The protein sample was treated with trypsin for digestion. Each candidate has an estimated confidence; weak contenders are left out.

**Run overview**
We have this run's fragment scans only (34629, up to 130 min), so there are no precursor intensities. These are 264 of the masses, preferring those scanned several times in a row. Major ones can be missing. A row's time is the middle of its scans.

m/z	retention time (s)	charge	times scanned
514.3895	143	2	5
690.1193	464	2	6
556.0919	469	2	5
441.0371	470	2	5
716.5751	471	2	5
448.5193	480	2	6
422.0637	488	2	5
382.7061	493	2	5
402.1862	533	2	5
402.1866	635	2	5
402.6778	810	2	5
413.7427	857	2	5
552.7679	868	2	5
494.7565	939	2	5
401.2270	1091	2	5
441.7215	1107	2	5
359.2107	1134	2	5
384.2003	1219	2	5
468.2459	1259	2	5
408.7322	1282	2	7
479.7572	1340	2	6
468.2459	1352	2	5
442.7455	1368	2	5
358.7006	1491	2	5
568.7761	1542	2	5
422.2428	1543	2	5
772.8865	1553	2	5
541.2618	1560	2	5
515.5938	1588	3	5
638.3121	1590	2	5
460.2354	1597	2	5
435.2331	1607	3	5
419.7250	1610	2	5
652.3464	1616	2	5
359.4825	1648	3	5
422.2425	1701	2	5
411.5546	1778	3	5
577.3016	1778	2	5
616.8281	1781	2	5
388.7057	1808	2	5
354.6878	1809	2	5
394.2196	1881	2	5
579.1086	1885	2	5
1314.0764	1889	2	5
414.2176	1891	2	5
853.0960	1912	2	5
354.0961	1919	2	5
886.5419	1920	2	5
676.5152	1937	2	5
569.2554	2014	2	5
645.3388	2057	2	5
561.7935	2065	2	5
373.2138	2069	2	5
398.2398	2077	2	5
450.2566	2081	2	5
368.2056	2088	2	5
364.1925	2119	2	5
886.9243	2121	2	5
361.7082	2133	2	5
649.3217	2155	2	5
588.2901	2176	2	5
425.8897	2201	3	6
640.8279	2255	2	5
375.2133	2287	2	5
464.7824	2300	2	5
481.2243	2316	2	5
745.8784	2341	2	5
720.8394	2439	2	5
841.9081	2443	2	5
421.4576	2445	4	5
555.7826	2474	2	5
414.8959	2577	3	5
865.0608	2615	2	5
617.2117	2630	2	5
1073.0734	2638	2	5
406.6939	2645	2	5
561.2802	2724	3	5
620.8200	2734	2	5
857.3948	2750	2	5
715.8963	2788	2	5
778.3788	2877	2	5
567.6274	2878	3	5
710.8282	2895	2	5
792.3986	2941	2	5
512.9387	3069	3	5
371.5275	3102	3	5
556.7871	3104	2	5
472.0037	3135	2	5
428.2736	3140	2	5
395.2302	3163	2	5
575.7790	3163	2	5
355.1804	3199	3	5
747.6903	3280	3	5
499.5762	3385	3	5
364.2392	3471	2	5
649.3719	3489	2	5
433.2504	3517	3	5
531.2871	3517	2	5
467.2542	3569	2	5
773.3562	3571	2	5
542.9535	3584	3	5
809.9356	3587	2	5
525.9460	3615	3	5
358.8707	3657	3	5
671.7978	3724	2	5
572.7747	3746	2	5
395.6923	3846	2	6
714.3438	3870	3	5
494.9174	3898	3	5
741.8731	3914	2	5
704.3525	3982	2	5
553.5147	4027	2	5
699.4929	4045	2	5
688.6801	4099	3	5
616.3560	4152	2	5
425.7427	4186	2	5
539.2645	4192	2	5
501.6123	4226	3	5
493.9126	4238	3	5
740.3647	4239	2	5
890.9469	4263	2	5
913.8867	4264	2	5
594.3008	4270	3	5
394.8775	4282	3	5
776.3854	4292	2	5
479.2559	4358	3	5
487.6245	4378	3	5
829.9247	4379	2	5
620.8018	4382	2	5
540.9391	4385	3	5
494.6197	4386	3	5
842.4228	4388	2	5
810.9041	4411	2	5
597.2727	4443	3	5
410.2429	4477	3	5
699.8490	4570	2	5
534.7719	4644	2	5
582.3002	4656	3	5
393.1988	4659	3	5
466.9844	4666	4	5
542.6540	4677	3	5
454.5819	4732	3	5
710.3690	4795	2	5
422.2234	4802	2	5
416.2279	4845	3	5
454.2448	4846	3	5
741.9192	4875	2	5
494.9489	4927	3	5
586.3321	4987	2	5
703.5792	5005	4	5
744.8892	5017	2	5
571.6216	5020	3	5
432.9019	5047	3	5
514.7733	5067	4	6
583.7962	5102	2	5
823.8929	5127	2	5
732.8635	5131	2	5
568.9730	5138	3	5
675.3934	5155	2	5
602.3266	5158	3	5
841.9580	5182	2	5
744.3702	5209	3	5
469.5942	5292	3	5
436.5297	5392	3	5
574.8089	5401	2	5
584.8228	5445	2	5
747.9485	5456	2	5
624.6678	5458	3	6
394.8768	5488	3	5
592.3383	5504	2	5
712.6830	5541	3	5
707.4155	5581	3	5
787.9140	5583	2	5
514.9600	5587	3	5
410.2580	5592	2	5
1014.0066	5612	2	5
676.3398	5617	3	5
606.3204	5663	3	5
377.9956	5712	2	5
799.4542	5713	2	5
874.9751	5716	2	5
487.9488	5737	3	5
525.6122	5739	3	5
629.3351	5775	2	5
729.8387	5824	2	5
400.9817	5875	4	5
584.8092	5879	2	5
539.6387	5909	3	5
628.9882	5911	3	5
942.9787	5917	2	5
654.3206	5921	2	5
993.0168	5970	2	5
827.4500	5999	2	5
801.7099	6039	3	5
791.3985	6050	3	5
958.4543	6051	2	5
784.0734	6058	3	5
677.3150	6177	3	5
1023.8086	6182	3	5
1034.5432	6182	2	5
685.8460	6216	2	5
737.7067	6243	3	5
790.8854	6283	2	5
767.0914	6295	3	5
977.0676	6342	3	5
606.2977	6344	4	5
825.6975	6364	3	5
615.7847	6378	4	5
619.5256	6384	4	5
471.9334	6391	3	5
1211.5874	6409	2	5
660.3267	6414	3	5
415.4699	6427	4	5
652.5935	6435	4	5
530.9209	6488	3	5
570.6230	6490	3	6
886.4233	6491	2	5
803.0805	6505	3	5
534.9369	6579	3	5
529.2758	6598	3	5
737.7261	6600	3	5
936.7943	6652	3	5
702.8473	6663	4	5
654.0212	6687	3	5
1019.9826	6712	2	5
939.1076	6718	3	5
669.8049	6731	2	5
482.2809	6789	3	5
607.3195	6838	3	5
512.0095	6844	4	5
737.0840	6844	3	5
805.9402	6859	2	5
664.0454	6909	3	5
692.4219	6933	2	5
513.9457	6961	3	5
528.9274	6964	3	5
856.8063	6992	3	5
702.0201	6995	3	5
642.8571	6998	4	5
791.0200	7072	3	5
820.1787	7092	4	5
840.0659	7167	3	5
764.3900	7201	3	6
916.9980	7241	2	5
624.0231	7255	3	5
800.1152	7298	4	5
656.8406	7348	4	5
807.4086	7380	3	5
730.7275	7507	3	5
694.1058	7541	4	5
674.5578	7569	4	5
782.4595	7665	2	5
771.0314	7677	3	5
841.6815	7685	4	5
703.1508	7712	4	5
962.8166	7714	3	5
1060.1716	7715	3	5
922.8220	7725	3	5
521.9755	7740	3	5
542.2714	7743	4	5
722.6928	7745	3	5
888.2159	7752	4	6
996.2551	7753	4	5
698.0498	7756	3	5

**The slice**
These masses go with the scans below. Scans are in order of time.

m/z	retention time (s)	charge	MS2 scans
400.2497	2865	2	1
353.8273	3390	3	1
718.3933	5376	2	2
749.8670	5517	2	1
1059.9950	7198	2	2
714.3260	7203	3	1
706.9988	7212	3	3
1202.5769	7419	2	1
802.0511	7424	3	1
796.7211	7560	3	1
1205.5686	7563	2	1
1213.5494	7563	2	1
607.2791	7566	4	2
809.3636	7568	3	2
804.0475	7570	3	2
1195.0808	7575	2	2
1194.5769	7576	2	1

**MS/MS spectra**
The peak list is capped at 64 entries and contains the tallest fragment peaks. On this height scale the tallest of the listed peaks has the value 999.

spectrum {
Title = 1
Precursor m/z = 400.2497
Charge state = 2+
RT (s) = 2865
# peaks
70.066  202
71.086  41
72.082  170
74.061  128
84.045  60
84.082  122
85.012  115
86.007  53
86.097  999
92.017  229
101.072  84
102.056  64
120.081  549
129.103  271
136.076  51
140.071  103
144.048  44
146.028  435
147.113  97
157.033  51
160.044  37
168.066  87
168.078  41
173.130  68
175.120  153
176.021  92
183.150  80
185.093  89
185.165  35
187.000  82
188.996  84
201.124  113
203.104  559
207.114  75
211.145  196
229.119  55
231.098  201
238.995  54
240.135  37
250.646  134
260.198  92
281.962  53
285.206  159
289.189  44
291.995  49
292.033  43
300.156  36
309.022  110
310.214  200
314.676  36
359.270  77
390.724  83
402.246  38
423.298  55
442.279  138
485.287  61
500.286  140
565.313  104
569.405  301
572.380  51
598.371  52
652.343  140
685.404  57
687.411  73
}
Proposed peptide: TEPLVLK (doubtful, 30%); another sequence or form (leaning, 70%)
Assignments: imm(P) at 70.066 | imm(V) at 72.082 | a1+ at 74.061 | imm(E-H2O) at 84.045 | imm(K-NH3) at 84.082 | imm(L/I) at 86.097 | imm(E) at 102.056 | y1-H2O+ at 129.103 | y1+ at 147.113 | a2+ at 203.104 | b2+ at 231.098 | y2+ at 260.198 | y5++ at 285.206 | a3+ at 300.156 | internal PLV at 310.214 | y3+ at 359.270 | internal PLVL at 423.298 | y5+ at 569.405

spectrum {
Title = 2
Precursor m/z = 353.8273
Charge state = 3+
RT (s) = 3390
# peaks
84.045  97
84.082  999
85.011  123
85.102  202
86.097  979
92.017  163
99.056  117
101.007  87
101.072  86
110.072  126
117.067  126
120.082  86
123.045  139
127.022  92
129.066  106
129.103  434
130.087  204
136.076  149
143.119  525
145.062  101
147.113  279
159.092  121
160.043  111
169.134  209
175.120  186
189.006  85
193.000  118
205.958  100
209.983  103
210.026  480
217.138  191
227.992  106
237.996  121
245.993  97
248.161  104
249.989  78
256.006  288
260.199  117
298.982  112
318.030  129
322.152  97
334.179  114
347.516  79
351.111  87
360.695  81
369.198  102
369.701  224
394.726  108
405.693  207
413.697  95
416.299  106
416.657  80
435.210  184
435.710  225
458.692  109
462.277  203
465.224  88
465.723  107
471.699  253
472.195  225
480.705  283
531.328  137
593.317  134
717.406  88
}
Proposed peptide: VATDYPDLK plus a calcium ion in place of two protons (+37.947 Da), site not determined (doubtful, 30%); another sequence or form (leaning, 70%)
Assignments: imm(K-NH3) at 84.082 | imm(L/I) at 86.097 | y1-H2O+ at 129.103 | y1-NH3+ at 130.087 | imm(Y) at 136.076 | a2+ at 143.119 | y1+ at 147.113 | y2+ at 260.199 | y8-H2O++ at 471.699 | y8-NH3++ at 472.195 | y8++ at 480.705

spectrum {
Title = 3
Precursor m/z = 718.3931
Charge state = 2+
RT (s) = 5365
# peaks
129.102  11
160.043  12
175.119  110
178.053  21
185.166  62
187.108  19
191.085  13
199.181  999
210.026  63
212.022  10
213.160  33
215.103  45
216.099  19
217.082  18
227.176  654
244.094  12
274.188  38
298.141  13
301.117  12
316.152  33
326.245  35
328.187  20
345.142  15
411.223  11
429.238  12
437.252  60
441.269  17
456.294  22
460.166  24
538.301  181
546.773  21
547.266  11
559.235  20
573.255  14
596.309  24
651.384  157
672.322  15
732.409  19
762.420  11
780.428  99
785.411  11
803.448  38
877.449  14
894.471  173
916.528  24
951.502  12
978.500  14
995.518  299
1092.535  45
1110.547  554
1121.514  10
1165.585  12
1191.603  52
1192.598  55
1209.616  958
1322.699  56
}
Proposed peptide: IIVDTNEITYVR (confident, 99%)
Assignments: y1+ at 175.119 | internal IV-CO at 185.166 | internal VD-CO at 187.108 | a2+ at 199.181 | internal IV at 213.160 | internal VD at 215.103 | internal TN at 216.099 | internal DT at 217.082 | b2+ at 227.176 | internal NE at 244.094 | y2+ at 274.188 | internal VDT-H2O at 298.141 | internal VDT at 316.152 | b3+ at 326.245 | internal IVD at 328.187 | internal TNE at 345.142 | internal IVDT at 429.238 | y3+ at 437.252 | b4+ at 441.269 | internal DTNE at 460.166 | y4+ at 538.301 | y9-H2O++ at 546.773 | y9-NH3++ at 547.266 | y10-H2O++ at 596.309 | y5+ at 651.384 | y6-H2O+ at 762.420 | y6+ at 780.428 | b7+ at 785.411 | y7-NH3+ at 877.449 | y7+ at 894.471 | y8-NH3+ at 978.500 | y8+ at 995.518 | y9-H2O+ at 1092.535 | y9+ at 1110.547 | y10-H2O+ at 1191.603 | y10-NH3+ at 1192.598 | y10+ at 1209.616 | y11+ at 1322.699

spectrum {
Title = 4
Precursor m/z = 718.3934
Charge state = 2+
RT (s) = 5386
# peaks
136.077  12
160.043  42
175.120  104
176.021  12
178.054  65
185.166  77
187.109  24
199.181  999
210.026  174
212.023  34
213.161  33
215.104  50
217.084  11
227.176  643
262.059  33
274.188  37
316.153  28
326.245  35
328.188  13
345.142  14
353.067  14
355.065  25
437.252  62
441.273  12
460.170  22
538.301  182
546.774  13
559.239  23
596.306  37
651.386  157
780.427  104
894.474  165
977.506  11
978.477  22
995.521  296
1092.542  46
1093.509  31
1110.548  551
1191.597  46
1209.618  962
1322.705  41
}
Same precursor as scan 3 and at about the same time. Shared peaks include that scan's y4+, y5+, y6+, y7+, y8+, y9+, y10+ and y11+.
Proposed peptide: IIVDTNEITYVR (confident, 99%)
Assignments: imm(Y) at 136.077 | y1+ at 175.120 | internal IV-CO at 185.166 | internal VD-CO at 187.109 | a2+ at 199.181 | internal IV at 213.161 | internal VD at 215.104 | internal DT at 217.084 | b2+ at 227.176 | y2+ at 274.188 | internal VDT at 316.153 | b3+ at 326.245 | internal IVD at 328.188 | internal TNE at 345.142 | y3+ at 437.252 | b4+ at 441.273 | internal DTNE at 460.170 | y4+ at 538.301 | y9-H2O++ at 546.774 | y10-H2O++ at 596.306 | y5+ at 651.386 | y6+ at 780.427 | y7+ at 894.474 | y8-H2O+ at 977.506 | y8+ at 995.521 | y9-H2O+ at 1092.542 | y9+ at 1110.548 | y10-H2O+ at 1191.597 | y10+ at 1209.618 | y11+ at 1322.705

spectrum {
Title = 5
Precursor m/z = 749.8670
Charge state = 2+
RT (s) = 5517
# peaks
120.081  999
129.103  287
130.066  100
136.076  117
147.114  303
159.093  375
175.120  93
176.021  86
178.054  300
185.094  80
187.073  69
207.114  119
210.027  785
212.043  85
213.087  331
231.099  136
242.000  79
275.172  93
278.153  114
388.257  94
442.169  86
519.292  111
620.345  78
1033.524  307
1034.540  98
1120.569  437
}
Proposed peptide: ETFSGGADLTMLQK at M+1 (confident, 99%)
Assignments: imm(F) at 120.081 | y1-H2O+ at 129.103 | y1+ at 147.114 | internal AD at 187.073 | b2-H2O+ at 213.087 | b2+ at 231.099 | y2+ at 275.172 | y3+ at 388.257 | y4+ at 519.292 | y5+ at 620.345 | y11+ at 1120.569

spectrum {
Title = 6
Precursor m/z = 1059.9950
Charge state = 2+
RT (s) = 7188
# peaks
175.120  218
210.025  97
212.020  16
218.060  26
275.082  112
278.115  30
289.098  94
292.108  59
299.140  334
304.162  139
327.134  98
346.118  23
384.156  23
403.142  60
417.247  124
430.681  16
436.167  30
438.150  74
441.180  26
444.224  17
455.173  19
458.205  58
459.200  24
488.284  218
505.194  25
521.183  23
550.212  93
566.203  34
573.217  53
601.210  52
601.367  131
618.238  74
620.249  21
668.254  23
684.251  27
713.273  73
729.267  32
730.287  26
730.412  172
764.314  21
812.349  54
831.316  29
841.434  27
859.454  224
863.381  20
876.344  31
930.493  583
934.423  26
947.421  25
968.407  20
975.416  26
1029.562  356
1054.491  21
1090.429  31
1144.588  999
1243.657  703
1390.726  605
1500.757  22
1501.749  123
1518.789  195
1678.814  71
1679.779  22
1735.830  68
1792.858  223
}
Proposed peptide: YYGGC[Carbamidomethyl]QFVDVAEELAIER (confident, 99%)
Assignments: y1+ at 175.120 | internal GC[Carbamidomethyl] at 218.060 | internal GGC[Carbamidomethyl] at 275.082 | internal YGG at 278.115 | internal C[Carbamidomethyl]Q at 289.098 | a2+ at 299.140 | y2+ at 304.162 | b2+ at 327.134 | internal GC[Carbamidomethyl]Q at 346.118 | b3+ at 384.156 | internal GGC[Carbamidomethyl]Q at 403.142 | y3+ at 417.247 | internal C[Carbamidomethyl]QF at 436.167 | b4+ at 441.180 | y4+ at 488.284 | a5+ at 573.217 | b5+ at 601.210 | y5+ at 601.367 | b6+ at 729.267 | y6+ at 730.412 | y7-H2O+ at 841.434 | y7+ at 859.454 | b7+ at 876.344 | y8+ at 930.493 | b8+ at 975.416 | y9+ at 1029.562 | b9+ at 1090.429 | y10+ at 1144.588 | y11+ at 1243.657 | y12+ at 1390.726 | y13-H2O+ at 1500.757 | y13-NH3+ at 1501.749 | y13+ at 1518.789 | y14+ at 1678.814 | y15+ at 1735.830 | y16+ at 1792.858

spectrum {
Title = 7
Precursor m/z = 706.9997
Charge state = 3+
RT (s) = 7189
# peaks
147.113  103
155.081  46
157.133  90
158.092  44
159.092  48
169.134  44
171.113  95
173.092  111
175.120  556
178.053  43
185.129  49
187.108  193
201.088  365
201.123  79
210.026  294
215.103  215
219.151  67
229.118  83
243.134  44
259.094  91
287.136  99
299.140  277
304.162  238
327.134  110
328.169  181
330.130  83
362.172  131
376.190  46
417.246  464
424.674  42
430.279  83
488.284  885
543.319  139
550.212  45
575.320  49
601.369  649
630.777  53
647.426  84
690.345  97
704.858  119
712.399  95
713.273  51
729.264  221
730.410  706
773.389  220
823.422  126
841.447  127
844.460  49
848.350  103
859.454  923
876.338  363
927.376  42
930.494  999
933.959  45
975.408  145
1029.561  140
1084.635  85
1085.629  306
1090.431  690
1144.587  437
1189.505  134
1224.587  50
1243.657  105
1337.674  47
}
Same neutral mass as scan 6, at another charge and at about the same time. The peaks in common include scan 6's y4+, y5+, y6+, y7+, y8+, y9+, y10+ and y11+.
Proposed peptide: YYGGC[Carbamidomethyl]QFVDVAEELAIER (confident, 99%)
Assignments: internal LA-CO at 157.133 | y1-NH3+ at 158.092 | internal VA at 171.113 | internal AE-CO at 173.092 | y1+ at 175.120 | internal LA at 185.129 | internal VD-CO at 187.108 | internal AE at 201.088 | internal VD at 215.103 | internal EL at 243.134 | internal EE at 259.094 | y2-NH3+ at 287.136 | a2+ at 299.140 | y2+ at 304.162 | b2+ at 327.134 | internal AEE at 330.130 | internal FVD at 362.172 | y3+ at 417.246 | y4+ at 488.284 | y5+ at 601.369 | y6-H2O+ at 712.399 | b6+ at 729.264 | y6+ at 730.410 | y7-H2O+ at 841.447 | y7+ at 859.454 | b7+ at 876.338 | y8+ at 930.494 | b8+ at 975.408 | y9+ at 1029.561 | b9+ at 1090.431 | y10+ at 1144.587 | b10+ at 1189.505 | y11+ at 1243.657

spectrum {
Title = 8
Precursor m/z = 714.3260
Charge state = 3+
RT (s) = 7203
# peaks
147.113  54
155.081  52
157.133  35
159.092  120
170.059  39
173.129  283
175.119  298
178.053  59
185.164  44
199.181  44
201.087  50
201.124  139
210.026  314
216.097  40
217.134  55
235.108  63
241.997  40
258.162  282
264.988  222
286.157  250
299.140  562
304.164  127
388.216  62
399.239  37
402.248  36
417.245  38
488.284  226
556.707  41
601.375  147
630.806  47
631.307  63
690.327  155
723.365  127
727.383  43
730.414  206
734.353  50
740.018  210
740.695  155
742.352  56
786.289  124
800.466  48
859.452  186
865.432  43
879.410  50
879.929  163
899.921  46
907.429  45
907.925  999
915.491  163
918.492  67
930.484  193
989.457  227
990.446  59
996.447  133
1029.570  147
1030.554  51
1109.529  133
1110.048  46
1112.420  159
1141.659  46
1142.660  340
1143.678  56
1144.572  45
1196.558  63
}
Relative to scan 7, the neutral mass is about 21.98 Da heavier. Recurring here: that scan's y2+, y3+, y4+, y5+, y6+, y7+, y8+ and y9+. Moved by the same mass: scan 7's b9+ to 1112.420.
Proposed peptide: YYGGC[Carbamidomethyl]QFVDVAEELAIER, carrying a sodium ion in place of a proton (+21.982 Da) at an undetermined site (fairly confident, 90%)
Assignments: y1+ at 175.119 | internal AE at 201.087 | a2+ at 299.140 | y2+ at 304.164 | y3-H2O+ at 399.239 | y3+ at 417.245 | y4+ at 488.284 | y5+ at 601.375 | y6+ at 730.414 | y7+ at 859.452 | y15++ at 879.410 | y16++ at 907.925 | y8+ at 930.484 | y17++ at 989.457 | y9+ at 1029.570 | b9+ at 1112.420

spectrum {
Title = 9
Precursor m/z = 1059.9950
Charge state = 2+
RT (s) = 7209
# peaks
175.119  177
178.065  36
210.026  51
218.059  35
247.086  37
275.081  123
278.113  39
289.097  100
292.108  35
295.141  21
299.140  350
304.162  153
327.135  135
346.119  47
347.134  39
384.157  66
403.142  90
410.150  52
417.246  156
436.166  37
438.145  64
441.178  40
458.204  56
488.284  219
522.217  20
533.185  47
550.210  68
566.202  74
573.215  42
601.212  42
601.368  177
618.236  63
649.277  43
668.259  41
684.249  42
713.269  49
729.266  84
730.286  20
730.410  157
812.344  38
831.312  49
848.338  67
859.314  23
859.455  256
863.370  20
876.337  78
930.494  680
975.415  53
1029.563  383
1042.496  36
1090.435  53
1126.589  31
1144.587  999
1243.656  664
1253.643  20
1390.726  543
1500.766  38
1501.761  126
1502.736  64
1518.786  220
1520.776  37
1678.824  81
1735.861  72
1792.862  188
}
The same precursor as scan 6 and at about the same time. The peaks in common include scan 6's y8+, y9+, y10+, y11+, y12+, y13+, y14+ and y16+.
Proposed peptide: YYGGC[Carbamidomethyl]QFVDVAEELAIER (confident, 99%)
Assignments: y1+ at 175.119 | internal GC[Carbamidomethyl] at 218.059 | internal GGC[Carbamidomethyl] at 275.081 | internal YGG at 278.113 | internal C[Carbamidomethyl]Q at 289.097 | a2+ at 299.140 | y2+ at 304.162 | b2+ at 327.135 | internal GC[Carbamidomethyl]Q at 346.119 | b3+ at 384.157 | internal GGC[Carbamidomethyl]Q at 403.142 | y3+ at 417.246 | internal C[Carbamidomethyl]QF at 436.166 | internal YGGC[Carbamidomethyl] at 438.145 | b4+ at 441.178 | y4+ at 488.284 | a5+ at 573.215 | b5+ at 601.212 | y5+ at 601.368 | b6+ at 729.266 | y6+ at 730.410 | a7+ at 848.338 | b7-NH3+ at 859.314 | y7+ at 859.455 | b7+ at 876.337 | y8+ at 930.494 | b8+ at 975.415 | y9+ at 1029.563 | b9+ at 1090.435 | y10+ at 1144.587 | y11+ at 1243.656 | y12+ at 1390.726 | y13-H2O+ at 1500.766 | y13-NH3+ at 1501.761 | y13+ at 1518.786 | y14+ at 1678.824 | y16+ at 1792.862

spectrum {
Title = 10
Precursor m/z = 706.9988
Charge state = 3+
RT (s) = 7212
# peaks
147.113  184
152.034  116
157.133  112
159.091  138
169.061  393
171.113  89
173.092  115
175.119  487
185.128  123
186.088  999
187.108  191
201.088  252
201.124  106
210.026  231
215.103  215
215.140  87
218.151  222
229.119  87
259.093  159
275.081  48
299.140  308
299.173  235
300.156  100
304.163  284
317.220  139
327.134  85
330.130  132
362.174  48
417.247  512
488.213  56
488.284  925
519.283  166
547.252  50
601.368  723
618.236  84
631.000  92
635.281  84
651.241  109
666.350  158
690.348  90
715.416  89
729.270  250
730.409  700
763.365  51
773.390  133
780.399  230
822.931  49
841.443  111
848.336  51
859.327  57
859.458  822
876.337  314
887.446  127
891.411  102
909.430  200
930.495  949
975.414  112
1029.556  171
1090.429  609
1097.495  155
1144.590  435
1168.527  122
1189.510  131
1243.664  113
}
Same neutral mass as scan 6, at another charge and at about the same time. Shared peaks include that scan's y4+, y5+, y6+, y7+, y8+, y9+, y10+ and y11+.
Proposed peptide: YYGGC[Carbamidomethyl]QFVDVAEELAIER (confident, 99%)
Assignments: internal LA-CO at 157.133 | internal VA at 171.113 | internal AE-CO at 173.092 | y1+ at 175.119 | internal LA at 185.128 | internal VD-CO at 187.108 | internal AE at 201.088 | internal VD at 215.103 | internal EE at 259.093 | internal GGC[Carbamidomethyl] at 275.081 | a2+ at 299.140 | internal VAE at 300.156 | y2+ at 304.163 | b2+ at 327.134 | internal AEE at 330.130 | internal FVD at 362.174 | y3+ at 417.247 | y4+ at 488.284 | y5+ at 601.368 | b6+ at 729.270 | y6+ at 730.409 | y7-H2O+ at 841.443 | y7+ at 859.458 | b7+ at 876.337 | y8+ at 930.495 | b8+ at 975.414 | y9+ at 1029.556 | b9+ at 1090.429 | y10+ at 1144.590 | b10+ at 1189.510 | y11+ at 1243.664

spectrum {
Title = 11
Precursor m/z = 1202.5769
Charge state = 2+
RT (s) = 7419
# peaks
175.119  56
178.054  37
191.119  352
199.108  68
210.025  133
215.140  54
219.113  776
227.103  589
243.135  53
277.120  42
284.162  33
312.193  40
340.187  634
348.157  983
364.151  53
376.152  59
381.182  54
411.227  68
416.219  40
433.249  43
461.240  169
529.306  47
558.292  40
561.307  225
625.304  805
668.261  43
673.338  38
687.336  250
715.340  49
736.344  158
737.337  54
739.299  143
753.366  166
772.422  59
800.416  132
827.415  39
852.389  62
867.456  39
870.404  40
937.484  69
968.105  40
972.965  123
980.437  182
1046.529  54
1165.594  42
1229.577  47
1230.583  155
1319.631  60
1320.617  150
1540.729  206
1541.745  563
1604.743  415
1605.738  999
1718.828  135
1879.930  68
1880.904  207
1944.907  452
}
Proposed peptide: AFELPELPYDYEALQPFM[Oxidation]SK (confident, 99%)
Assignments: a2+ at 191.119 | internal PE-CO at 199.108 | internal EL-CO at 215.140 | b2+ at 219.113 | internal PE at 227.103 | internal EL at 243.135 | internal FE at 277.120 | internal ELP at 340.187 | b3+ at 348.157 | y3-NH3+ at 364.151 | internal PYD at 376.152 | y3+ at 381.182 | a4+ at 433.249 | b4+ at 461.240 | b5+ at 558.292 | y5-CH4SO+ at 561.307 | y5+ at 625.304 | internal PYDYE at 668.261 | b6+ at 687.336 | y6-NH3+ at 736.344 | internal PYDYEA at 739.299 | y6+ at 753.366 | a7+ at 772.422 | b7+ at 800.416 | y8+ at 937.484 | y10-CH4SO+ at 1165.594 | y10+ at 1229.577 | b11-H2O+ at 1320.617 | y13-CH4SO+ at 1540.729 | y13+ at 1604.743

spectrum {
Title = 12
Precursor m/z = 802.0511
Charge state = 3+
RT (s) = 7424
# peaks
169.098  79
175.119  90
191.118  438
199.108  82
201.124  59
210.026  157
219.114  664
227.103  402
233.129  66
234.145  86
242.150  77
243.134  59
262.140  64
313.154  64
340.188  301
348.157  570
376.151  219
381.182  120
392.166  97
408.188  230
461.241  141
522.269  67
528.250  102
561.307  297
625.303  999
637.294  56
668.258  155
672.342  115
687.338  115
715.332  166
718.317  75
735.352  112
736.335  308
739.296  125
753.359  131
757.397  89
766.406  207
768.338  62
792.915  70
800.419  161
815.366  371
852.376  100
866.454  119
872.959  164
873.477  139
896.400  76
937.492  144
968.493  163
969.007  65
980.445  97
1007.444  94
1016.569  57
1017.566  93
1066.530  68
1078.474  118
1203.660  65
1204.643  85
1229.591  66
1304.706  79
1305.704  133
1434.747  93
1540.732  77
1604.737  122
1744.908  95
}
Same neutral mass as scan 11, in a different charge state and at about the same time. Shared peaks include that scan's b6+, b7+, y3+, y5+, y6+, y8+, y10+ and y13+.
Proposed peptide: AFELPELPYDYEALQPFM[Oxidation]SK (confident, 99%)
Assignments: a2+ at 191.118 | internal PE-CO at 199.108 | b2+ at 219.114 | internal PE at 227.103 | y2+ at 234.145 | internal LQ at 242.150 | internal EL at 243.134 | y5++ at 313.154 | internal ELP at 340.188 | b3+ at 348.157 | internal PYD at 376.151 | y3+ at 381.182 | internal PFM[Oxidation] at 392.166 | b4+ at 461.241 | y4+ at 528.250 | y5-CH4SO+ at 561.307 | y5+ at 625.303 | internal PYDYE at 668.258 | b6+ at 687.338 | internal PELPYD at 715.332 | y6-H2O+ at 735.352 | y6-NH3+ at 736.335 | internal PYDYEA at 739.296 | y6+ at 753.359 | b7+ at 800.419 | y7+ at 866.454 | y8+ at 937.492 | y9+ at 1066.530 | y10+ at 1229.591 | y13-CH4SO+ at 1540.732 | y13+ at 1604.737

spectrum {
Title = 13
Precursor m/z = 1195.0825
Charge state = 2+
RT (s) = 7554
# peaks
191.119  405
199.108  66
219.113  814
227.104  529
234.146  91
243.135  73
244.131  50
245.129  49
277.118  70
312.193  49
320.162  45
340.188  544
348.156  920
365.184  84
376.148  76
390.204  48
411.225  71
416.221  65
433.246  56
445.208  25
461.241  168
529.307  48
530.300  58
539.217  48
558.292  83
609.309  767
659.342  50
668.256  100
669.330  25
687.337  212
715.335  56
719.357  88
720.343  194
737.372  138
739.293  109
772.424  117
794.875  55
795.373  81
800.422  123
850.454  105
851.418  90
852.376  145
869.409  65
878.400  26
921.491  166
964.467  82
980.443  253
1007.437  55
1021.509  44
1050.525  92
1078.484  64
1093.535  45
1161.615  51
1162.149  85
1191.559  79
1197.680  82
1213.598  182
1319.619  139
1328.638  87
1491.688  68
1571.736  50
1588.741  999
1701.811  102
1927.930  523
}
Proposed peptide: AFELPELPYDYEALQPFMSK at M+1 (confident, 99%)
Assignments: a2+ at 191.119 | internal PE-CO at 199.108 | b2+ at 219.113 | internal PE at 227.104 | y2+ at 234.146 | internal EL at 243.135 | internal PF at 245.129 | internal FE at 277.118 | a3+ at 320.162 | internal ELP at 340.188 | b3+ at 348.156 | y3+ at 365.184 | internal FEL at 390.204 | a4+ at 433.246 | b4+ at 461.241 | a5+ at 530.300 | internal PYDY at 539.217 | b5+ at 558.292 | y5+ at 609.309 | a6+ at 659.342 | internal PYDYE at 668.256 | b6-H2O+ at 669.330 | b6+ at 687.337 | internal PELPYD at 715.335 | y6-H2O+ at 719.357 | y6-NH3+ at 720.343 | y6+ at 737.372 | internal PYDYEA at 739.293 | a7+ at 772.424 | y13++ at 794.875 | y13++ isotope at 795.373 | b7+ at 800.422 | y7+ at 850.454 | y14++ at 851.418 | y8+ at 921.491 | y16++ at 964.467 | y9+ at 1050.525 | y10+ at 1213.598 | y12+ at 1491.688 | y13+ at 1588.741 | y14+ at 1701.811 | y16+ at 1927.930

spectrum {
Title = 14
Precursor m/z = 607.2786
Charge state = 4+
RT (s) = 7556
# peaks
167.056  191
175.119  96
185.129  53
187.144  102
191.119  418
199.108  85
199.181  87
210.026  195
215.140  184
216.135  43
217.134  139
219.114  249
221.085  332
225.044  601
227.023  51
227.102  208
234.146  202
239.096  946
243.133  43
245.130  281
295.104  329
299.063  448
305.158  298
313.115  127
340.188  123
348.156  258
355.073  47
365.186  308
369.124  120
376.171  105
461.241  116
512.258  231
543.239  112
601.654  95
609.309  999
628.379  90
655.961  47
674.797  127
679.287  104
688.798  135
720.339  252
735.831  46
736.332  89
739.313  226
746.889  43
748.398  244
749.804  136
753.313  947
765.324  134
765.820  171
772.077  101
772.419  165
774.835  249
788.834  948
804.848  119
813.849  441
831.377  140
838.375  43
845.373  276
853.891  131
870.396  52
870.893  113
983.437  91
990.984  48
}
Compared with scan 11, this peptide measures about 21.95 Da heavier. Recurring here: scan 11's b2+, b3+ and b4+.
Proposed peptide: AFELPELPYDYEALQPFMSK + a calcium ion in place of two protons (+37.947 Da) (site open) (fairly confident, 90%)
Assignments: a2+ at 191.119 | y2-H2O+ at 216.135 | b2+ at 219.114 | y2+ at 234.146 | y5++ at 305.158 | internal ELP at 340.188 | b3+ at 348.156 | y3+ at 365.186 | internal PFM at 376.171 | b4+ at 461.241 | y4+ at 512.258 | y5+ at 609.309 | y6-NH3+ at 720.339 | y12++ at 765.324 | y12++ isotope at 765.820 | y13-H2O++ at 804.848 | y13++ at 813.849 | y14++ at 870.396 | y16++ at 983.437

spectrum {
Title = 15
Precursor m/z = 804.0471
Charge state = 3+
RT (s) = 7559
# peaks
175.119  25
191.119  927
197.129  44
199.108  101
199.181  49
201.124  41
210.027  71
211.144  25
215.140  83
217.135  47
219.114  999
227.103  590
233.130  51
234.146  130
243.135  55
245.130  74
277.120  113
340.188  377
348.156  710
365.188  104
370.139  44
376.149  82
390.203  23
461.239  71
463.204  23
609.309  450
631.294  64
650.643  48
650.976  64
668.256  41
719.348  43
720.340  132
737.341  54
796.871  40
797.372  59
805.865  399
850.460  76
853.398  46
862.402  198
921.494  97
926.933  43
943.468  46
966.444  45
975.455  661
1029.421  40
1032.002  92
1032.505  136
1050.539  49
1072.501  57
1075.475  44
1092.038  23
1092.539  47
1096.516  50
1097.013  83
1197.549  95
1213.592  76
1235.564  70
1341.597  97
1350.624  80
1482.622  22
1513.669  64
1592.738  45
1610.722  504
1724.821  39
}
Compared with scan 11, the neutral mass is about 5.98 Da heavier. Recurring here: that scan's b2+, b3+ and b4+. Moved by the same mass: that scan's y13+ to 1610.722.
Proposed peptide: AFELPELPYDYEALQPFMSK + a sodium ion in place of a proton (+21.982 Da) (site open) (fairly confident, 90%)
Assignments: a2+ at 191.119 | internal PE-CO at 199.108 | internal LP at 211.144 | internal EL-CO at 215.140 | internal PF-CO at 217.135 | b2+ at 219.114 | internal PE at 227.103 | y2+ at 234.146 | internal EL at 243.135 | internal PF at 245.130 | internal FE at 277.120 | internal ELP at 340.188 | b3+ at 348.156 | y3+ at 365.188 | internal FEL at 390.203 | b4+ at 461.239 | internal PFMS at 463.204 | y5+ at 609.309 | y6-H2O+ at 719.348 | y6-NH3+ at 720.340 | y13-H2O++ at 796.871 | y13-H2O++ isotope at 797.372 | y13++ at 805.865 | y7+ at 850.460 | y14-H2O++ at 853.398 | y14++ at 862.402 | y8+ at 921.494 | y15++ at 926.933 | y16-H2O++ at 966.444 | y16++ at 975.455 | y17++ at 1032.002 | y9-H2O+ at 1032.505 | y9+ at 1050.539 | y18++ at 1096.516 | y18++ isotope at 1097.013 | b10+ at 1197.549 | y10+ at 1213.592 | y11+ at 1350.624 | y12+ at 1513.669 | y13-H2O+ at 1592.738 | y13+ at 1610.722

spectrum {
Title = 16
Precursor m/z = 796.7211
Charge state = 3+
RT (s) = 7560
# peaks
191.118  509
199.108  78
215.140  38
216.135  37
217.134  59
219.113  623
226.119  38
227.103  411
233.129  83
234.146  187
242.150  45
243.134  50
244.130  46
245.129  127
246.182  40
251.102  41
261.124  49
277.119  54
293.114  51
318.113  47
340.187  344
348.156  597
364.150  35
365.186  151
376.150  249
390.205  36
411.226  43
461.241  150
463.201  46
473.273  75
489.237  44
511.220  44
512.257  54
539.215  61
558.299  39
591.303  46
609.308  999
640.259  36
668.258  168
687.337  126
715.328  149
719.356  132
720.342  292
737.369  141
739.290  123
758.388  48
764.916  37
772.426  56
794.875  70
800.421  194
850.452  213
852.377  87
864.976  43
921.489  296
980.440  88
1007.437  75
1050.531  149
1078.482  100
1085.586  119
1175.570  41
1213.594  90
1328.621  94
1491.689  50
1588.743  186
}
Against scan 12, the neutral mass is about 15.99 Da lighter. Recurring here: that scan's b2+, b3+, b4+, b6+, b7+ and y2+. Moved by the same mass: scan 12's y3+ to 365.186, y4+ to 512.257, y5+ to 609.308, y6+ to 737.369, y7+ to 850.452.
Proposed peptide: AFELPELPYDYEALQPFMSK (confident, 99%)
Assignments: a2+ at 191.118 | internal PE-CO at 199.108 | internal EL-CO at 215.140 | y2-H2O+ at 216.135 | internal PF-CO at 217.134 | b2+ at 219.113 | internal QP at 226.119 | internal PE at 227.103 | internal PY-CO at 233.129 | y2+ at 234.146 | internal LQ at 242.150 | internal EL at 243.134 | internal PF at 245.129 | internal PY at 261.124 | internal FE at 277.119 | internal YE at 293.114 | internal ELP at 340.187 | b3+ at 348.156 | internal YEA at 364.150 | y3+ at 365.186 | internal PYD at 376.150 | internal FEL at 390.205 | b4+ at 461.241 | internal PFMS at 463.201 | internal LPYD at 489.237 | y4+ at 512.257 | internal PYDY at 539.215 | b5+ at 558.299 | y5-H2O+ at 591.303 | y5+ at 609.308 | internal PYDYE at 668.258 | b6+ at 687.337 | internal PELPYD at 715.328 | y6-H2O+ at 719.356 | y6-NH3+ at 720.342 | y6+ at 737.369 | internal PYDYEA at 739.290 | a7+ at 772.426 | y13++ at 794.875 | b7+ at 800.421 | y7+ at 850.452 | y8+ at 921.489 | y9+ at 1050.531 | b10+ at 1175.570 | y10+ at 1213.594 | y11+ at 1328.621 | y12+ at 1491.689 | y13+ at 1588.743

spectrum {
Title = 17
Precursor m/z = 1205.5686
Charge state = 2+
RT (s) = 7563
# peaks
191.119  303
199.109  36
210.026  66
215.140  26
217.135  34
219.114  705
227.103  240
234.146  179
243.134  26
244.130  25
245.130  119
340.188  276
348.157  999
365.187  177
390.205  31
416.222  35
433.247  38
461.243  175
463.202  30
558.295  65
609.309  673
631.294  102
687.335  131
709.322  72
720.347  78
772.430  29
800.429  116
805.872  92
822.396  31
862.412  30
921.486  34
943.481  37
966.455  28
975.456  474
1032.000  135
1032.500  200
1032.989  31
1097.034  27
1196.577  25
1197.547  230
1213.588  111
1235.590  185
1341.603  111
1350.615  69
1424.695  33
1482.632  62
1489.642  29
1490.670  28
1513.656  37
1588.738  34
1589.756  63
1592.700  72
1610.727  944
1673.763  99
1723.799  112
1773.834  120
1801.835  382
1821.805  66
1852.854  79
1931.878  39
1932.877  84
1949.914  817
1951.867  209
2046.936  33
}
Same neutral mass as scan 15, at another charge and at about the same time. Recurring here: that scan's y10+, y11+, y12+, y13+, y13++, y14++, y16++ and y17++.
Proposed peptide: AFELPELPYDYEALQPFMSK with a sodium ion in place of a proton (+21.982 Da) (unlocalised) (fairly confident, 90%)
Assignments: a2+ at 191.119 | internal PE-CO at 199.109 | internal EL-CO at 215.140 | internal PF-CO at 217.135 | b2+ at 219.114 | internal PE at 227.103 | y2+ at 234.146 | internal EL at 243.134 | internal PF at 245.130 | internal ELP at 340.188 | b3+ at 348.157 | y3+ at 365.187 | internal FEL at 390.205 | a4+ at 433.247 | b4+ at 461.243 | internal PFMS at 463.202 | b5+ at 558.295 | y5+ at 609.309 | b6+ at 687.335 | y6-NH3+ at 720.347 | a7+ at 772.430 | b7+ at 800.429 | y13++ at 805.872 | y14++ at 862.412 | y8+ at 921.486 | y16-H2O++ at 966.455 | y16++ at 975.456 | y17++ at 1032.000 | y17++ isotope at 1032.500 | precursor-H2O++ at 1196.577 | b10+ at 1197.547 | y10+ at 1213.588 | y11+ at 1350.615 | b12+ at 1489.642 | y12+ at 1513.656 | y13-H2O+ at 1592.700 | y13+ at 1610.727 | b14+ at 1673.763 | y14+ at 1723.799 | a15+ at 1773.834 | b15+ at 1801.835 | y15+ at 1852.854 | y16-H2O+ at 1931.878 | y16-NH3+ at 1932.877 | y16+ at 1949.914

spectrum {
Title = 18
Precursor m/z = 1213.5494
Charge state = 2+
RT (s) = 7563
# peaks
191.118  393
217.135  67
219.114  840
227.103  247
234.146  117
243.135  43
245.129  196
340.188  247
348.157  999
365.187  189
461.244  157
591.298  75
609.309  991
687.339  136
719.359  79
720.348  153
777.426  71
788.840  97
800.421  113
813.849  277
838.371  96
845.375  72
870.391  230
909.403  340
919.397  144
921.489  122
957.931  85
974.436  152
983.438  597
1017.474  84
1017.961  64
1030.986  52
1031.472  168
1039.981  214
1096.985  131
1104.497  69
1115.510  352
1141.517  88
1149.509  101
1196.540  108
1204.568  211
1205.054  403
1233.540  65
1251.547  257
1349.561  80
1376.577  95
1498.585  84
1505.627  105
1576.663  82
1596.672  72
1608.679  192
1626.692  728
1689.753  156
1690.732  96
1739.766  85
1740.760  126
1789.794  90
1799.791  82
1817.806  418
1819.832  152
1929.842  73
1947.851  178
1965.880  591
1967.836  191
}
Same neutral mass as scan 14, in a different charge state and at about the same time. The peaks in common include scan 14's b3+, b4+, y2+, y3+, y5+, y13++, y14++ and y16++.
Proposed peptide: AFELPELPYDYEALQPFMSK plus a calcium ion in place of two protons (+37.947 Da), site not determined (fairly confident, 90%)
Assignments: a2+ at 191.118 | internal PF-CO at 217.135 | b2+ at 219.114 | internal PE at 227.103 | y2+ at 234.146 | internal EL at 243.135 | internal PF at 245.129 | internal ELP at 340.188 | b3+ at 348.157 | y3+ at 365.187 | b4+ at 461.244 | y5-H2O+ at 591.298 | y5+ at 609.309 | b6+ at 687.339 | y6-H2O+ at 719.359 | y6-NH3+ at 720.348 | b7+ at 800.421 | y13++ at 813.849 | y14++ at 870.391 | y8+ at 921.489 | y16-H2O++ at 974.436 | y16++ at 983.438 | y17-H2O++ at 1030.986 | y17-NH3++ at 1031.472 | y17++ at 1039.981 | y18++ at 1104.497 | precursor-NH3++ at 1205.054 | y10-H2O+ at 1233.540 | y10+ at 1251.547 | b12+ at 1505.627 | b13+ at 1576.663 | y13-H2O+ at 1608.679 | y13+ at 1626.692 | b14+ at 1689.753 | y14+ at 1739.766 | y14+ isotope at 1740.760 | b15-H2O+ at 1799.791 | b15+ at 1817.806 | y16-H2O+ at 1947.851 | y16+ at 1965.880

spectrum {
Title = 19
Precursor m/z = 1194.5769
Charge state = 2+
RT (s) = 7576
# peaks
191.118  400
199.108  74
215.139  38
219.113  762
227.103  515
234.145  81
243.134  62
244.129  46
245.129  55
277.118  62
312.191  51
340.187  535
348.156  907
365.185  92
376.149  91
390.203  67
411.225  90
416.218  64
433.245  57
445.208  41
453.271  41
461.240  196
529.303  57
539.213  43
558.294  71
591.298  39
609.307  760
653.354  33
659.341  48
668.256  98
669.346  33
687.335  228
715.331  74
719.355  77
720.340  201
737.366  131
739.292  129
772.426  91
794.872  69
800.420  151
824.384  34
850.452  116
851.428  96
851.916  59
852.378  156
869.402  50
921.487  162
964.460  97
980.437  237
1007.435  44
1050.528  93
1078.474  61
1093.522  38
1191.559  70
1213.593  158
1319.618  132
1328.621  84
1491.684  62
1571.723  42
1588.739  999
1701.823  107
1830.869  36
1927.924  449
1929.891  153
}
The same neutral mass as scan 16, at another charge and at about the same time. Recurring here: that scan's y7+, y8+, y9+, y10+, y11+, y12+, y13+ and y13++.
Proposed peptide: AFELPELPYDYEALQPFMSK (confident, 99%)
Assignments: a2+ at 191.118 | internal PE-CO at 199.108 | internal EL-CO at 215.139 | b2+ at 219.113 | internal PE at 227.103 | y2+ at 234.145 | internal EL at 243.134 | internal PF at 245.129 | internal FE at 277.118 | internal ELP at 340.187 | b3+ at 348.156 | y3+ at 365.185 | internal PYD at 376.149 | internal FEL at 390.203 | a4+ at 433.245 | internal LPEL at 453.271 | b4+ at 461.240 | internal PYDY at 539.213 | b5+ at 558.294 | y5-H2O+ at 591.298 | y5+ at 609.307 | a6+ at 659.341 | internal PYDYE at 668.256 | b6+ at 687.335 | internal PELPYD at 715.331 | y6-H2O+ at 719.355 | y6-NH3+ at 720.340 | y6+ at 737.366 | internal PYDYEA at 739.292 | a7+ at 772.426 | y13++ at 794.872 | b7+ at 800.420 | y7+ at 850.452 | y8+ at 921.487 | y16++ at 964.460 | y9+ at 1050.528 | y10+ at 1213.593 | y11+ at 1328.621 | y12+ at 1491.684 | y13-NH3+ at 1571.723 | y13+ at 1588.739 | y14+ at 1701.823 | y15+ at 1830.869 | y16+ at 1927.924

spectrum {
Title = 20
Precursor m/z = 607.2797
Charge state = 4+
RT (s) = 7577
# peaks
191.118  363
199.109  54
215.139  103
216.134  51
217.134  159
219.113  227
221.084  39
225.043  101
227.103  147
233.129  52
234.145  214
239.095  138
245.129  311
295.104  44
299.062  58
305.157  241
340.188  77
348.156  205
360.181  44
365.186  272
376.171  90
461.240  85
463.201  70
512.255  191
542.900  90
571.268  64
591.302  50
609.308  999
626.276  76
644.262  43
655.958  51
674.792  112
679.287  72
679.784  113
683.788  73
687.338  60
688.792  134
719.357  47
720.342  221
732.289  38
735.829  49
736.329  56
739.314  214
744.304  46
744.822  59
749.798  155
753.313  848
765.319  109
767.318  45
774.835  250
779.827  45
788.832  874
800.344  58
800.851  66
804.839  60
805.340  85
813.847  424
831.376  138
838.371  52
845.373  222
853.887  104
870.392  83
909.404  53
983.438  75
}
The same precursor as scan 14 and at about the same time. A modification may sit on another residue here, which would move the fragments between the two sites. Shared peaks include that scan's y3+, y4+, y5+, y5++, y12++, y13++, y14++ and y16++.
Proposed peptide: AFELPELPYDYEALQPFMSK and a calcium ion in place of two protons (+37.947 Da), position not fixed by the fragments (fairly confident, 90%)
Assignments: a2+ at 191.118 | internal PE-CO at 199.109 | y2-H2O+ at 216.134 | internal PF-CO at 217.134 | b2+ at 219.113 | internal PE at 227.103 | y2+ at 234.145 | internal PF at 245.129 | y5++ at 305.157 | internal ELP at 340.188 | b3+ at 348.156 | y6-H2O++ at 360.181 | y3+ at 365.186 | internal PFM at 376.171 | b4+ at 461.240 | internal PFMS at 463.201 | y4+ at 512.255 | y5-H2O+ at 591.302 | y5+ at 609.308 | y11++ at 683.788 | b6+ at 687.338 | y6-H2O+ at 719.357 | y6-NH3+ at 720.342 | y12++ at 765.319 | y13-H2O++ at 804.839 | y13-NH3++ at 805.340 | y13++ at 813.847 | y14++ at 870.392 | y16++ at 983.438

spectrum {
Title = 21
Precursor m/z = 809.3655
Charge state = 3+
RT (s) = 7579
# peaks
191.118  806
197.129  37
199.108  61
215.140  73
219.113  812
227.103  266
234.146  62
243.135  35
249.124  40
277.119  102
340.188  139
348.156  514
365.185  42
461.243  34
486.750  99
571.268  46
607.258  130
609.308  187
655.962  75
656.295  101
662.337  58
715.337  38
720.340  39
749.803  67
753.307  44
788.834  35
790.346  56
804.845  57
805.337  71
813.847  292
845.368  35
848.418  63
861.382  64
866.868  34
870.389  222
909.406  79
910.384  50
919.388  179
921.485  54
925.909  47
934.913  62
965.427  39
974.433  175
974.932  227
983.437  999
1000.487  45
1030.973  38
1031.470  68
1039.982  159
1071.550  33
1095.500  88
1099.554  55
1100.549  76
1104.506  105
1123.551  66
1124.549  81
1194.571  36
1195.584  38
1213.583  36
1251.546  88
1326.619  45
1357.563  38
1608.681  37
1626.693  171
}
The same neutral mass as scan 18, at another charge and at about the same time. The peaks in common include scan 18's y8+, y10+, y13+, y13++, y14++, y16++, y17++ and y18++.
Proposed peptide: AFELPELPYDYEALQPFMSK with a calcium ion in place of two protons (+37.947 Da); the site is not settled (fairly confident, 90%)
Assignments: a2+ at 191.118 | internal PE-CO at 199.108 | internal EL-CO at 215.140 | b2+ at 219.113 | internal PE at 227.103 | y2+ at 234.146 | internal EL at 243.135 | internal FE-CO at 249.124 | internal FE at 277.119 | internal ELP at 340.188 | b3+ at 348.156 | y3+ at 365.185 | b4+ at 461.243 | y5+ at 609.308 | internal PELPYD at 715.337 | y6-NH3+ at 720.340 | y13-H2O++ at 804.845 | y13-NH3++ at 805.337 | y13++ at 813.847 | y14-H2O++ at 861.382 | y14++ at 870.389 | y8+ at 921.485 | y15-H2O++ at 925.909 | y15++ at 934.913 | y16-H2O++ at 974.433 | y16-NH3++ at 974.932 | y16++ at 983.437 | y17-H2O++ at 1030.973 | y17-NH3++ at 1031.470 | y17++ at 1039.982 | y18-H2O++ at 1095.500 | y18++ at 1104.506 | y10+ at 1251.546 | y13-H2O+ at 1608.681 | y13+ at 1626.693

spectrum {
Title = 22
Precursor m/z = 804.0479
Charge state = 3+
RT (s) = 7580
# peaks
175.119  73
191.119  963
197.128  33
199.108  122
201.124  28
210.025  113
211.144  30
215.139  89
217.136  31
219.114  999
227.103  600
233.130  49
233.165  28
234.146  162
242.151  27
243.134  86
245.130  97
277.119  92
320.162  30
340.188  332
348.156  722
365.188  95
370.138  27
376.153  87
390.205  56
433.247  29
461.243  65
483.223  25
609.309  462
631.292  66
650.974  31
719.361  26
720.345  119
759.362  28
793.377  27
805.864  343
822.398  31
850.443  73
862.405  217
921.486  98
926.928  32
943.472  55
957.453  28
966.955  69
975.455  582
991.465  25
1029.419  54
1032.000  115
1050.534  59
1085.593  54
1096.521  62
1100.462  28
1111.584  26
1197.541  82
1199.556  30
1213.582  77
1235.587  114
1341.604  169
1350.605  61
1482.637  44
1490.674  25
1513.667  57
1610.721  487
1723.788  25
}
Same neutral mass as scan 17, at another charge and at about the same time. Shared peaks include that scan's y11+, y12+, y13+, y13++, y14+, y14++, y16++ and y17++.
Proposed peptide: AFELPELPYDYEALQPFMSK, carrying a sodium ion in place of a proton (+21.982 Da) at an undetermined site (fairly confident, 90%)
Assignments: a2+ at 191.119 | internal PE-CO at 199.108 | internal LP at 211.144 | internal EL-CO at 215.139 | internal PF-CO at 217.136 | b2+ at 219.114 | internal PE at 227.103 | y2+ at 234.146 | internal LQ at 242.151 | internal EL at 243.134 | internal PF at 245.130 | internal FE at 277.119 | a3+ at 320.162 | internal ELP at 340.188 | b3+ at 348.156 | y3+ at 365.188 | internal FEL at 390.205 | a4+ at 433.247 | b4+ at 461.243 | y5+ at 609.309 | y6-H2O+ at 719.361 | y6-NH3+ at 720.345 | y13++ at 805.864 | y7+ at 850.443 | y14++ at 862.405 | y8+ at 921.486 | y15++ at 926.928 | y16++ at 975.455 | y17++ at 1032.000 | y9+ at 1050.534 | y18++ at 1096.521 | b10+ at 1197.541 | y10+ at 1213.582 | y11+ at 1350.605 | y12+ at 1513.667 | y13+ at 1610.721 | y14+ at 1723.788

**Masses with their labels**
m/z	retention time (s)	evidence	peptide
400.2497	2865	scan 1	TEPLVLK (only a guess)
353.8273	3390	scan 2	VATDYPDLK and a calcium ion in place of two protons (+37.947 Da), position not fixed by the fragments (only a guess)
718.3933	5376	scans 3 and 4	IIVDTNEITYVR
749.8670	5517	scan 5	ETFSGGADLTMLQK at M+1
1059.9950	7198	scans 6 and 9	YYGGC[Carbamidomethyl]QFVDVAEELAIER
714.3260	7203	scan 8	YYGGC[Carbamidomethyl]QFVDVAEELAIER + a sodium ion in place of a proton (+21.982 Da) (site open)
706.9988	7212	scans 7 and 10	YYGGC[Carbamidomethyl]QFVDVAEELAIER
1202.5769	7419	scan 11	AFELPELPYDYEALQPFM[Oxidation]SK
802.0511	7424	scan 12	AFELPELPYDYEALQPFM[Oxidation]SK
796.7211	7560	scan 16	AFELPELPYDYEALQPFMSK
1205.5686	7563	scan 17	AFELPELPYDYEALQPFMSK and a sodium ion in place of a proton (+21.982 Da), position not fixed by the fragments
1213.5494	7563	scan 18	AFELPELPYDYEALQPFMSK with a calcium ion in place of two protons (+37.947 Da); the site is not settled
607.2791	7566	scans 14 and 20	AFELPELPYDYEALQPFMSK with a calcium ion in place of two protons (+37.947 Da) (unlocalised)
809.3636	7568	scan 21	AFELPELPYDYEALQPFMSK with a calcium ion in place of two protons (+37.947 Da); the site is not settled
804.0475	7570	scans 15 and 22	AFELPELPYDYEALQPFMSK and a sodium ion in place of a proton (+21.982 Da), position not fixed by the fragments
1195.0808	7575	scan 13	AFELPELPYDYEALQPFMSK at M+1
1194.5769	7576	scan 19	AFELPELPYDYEALQPFMSK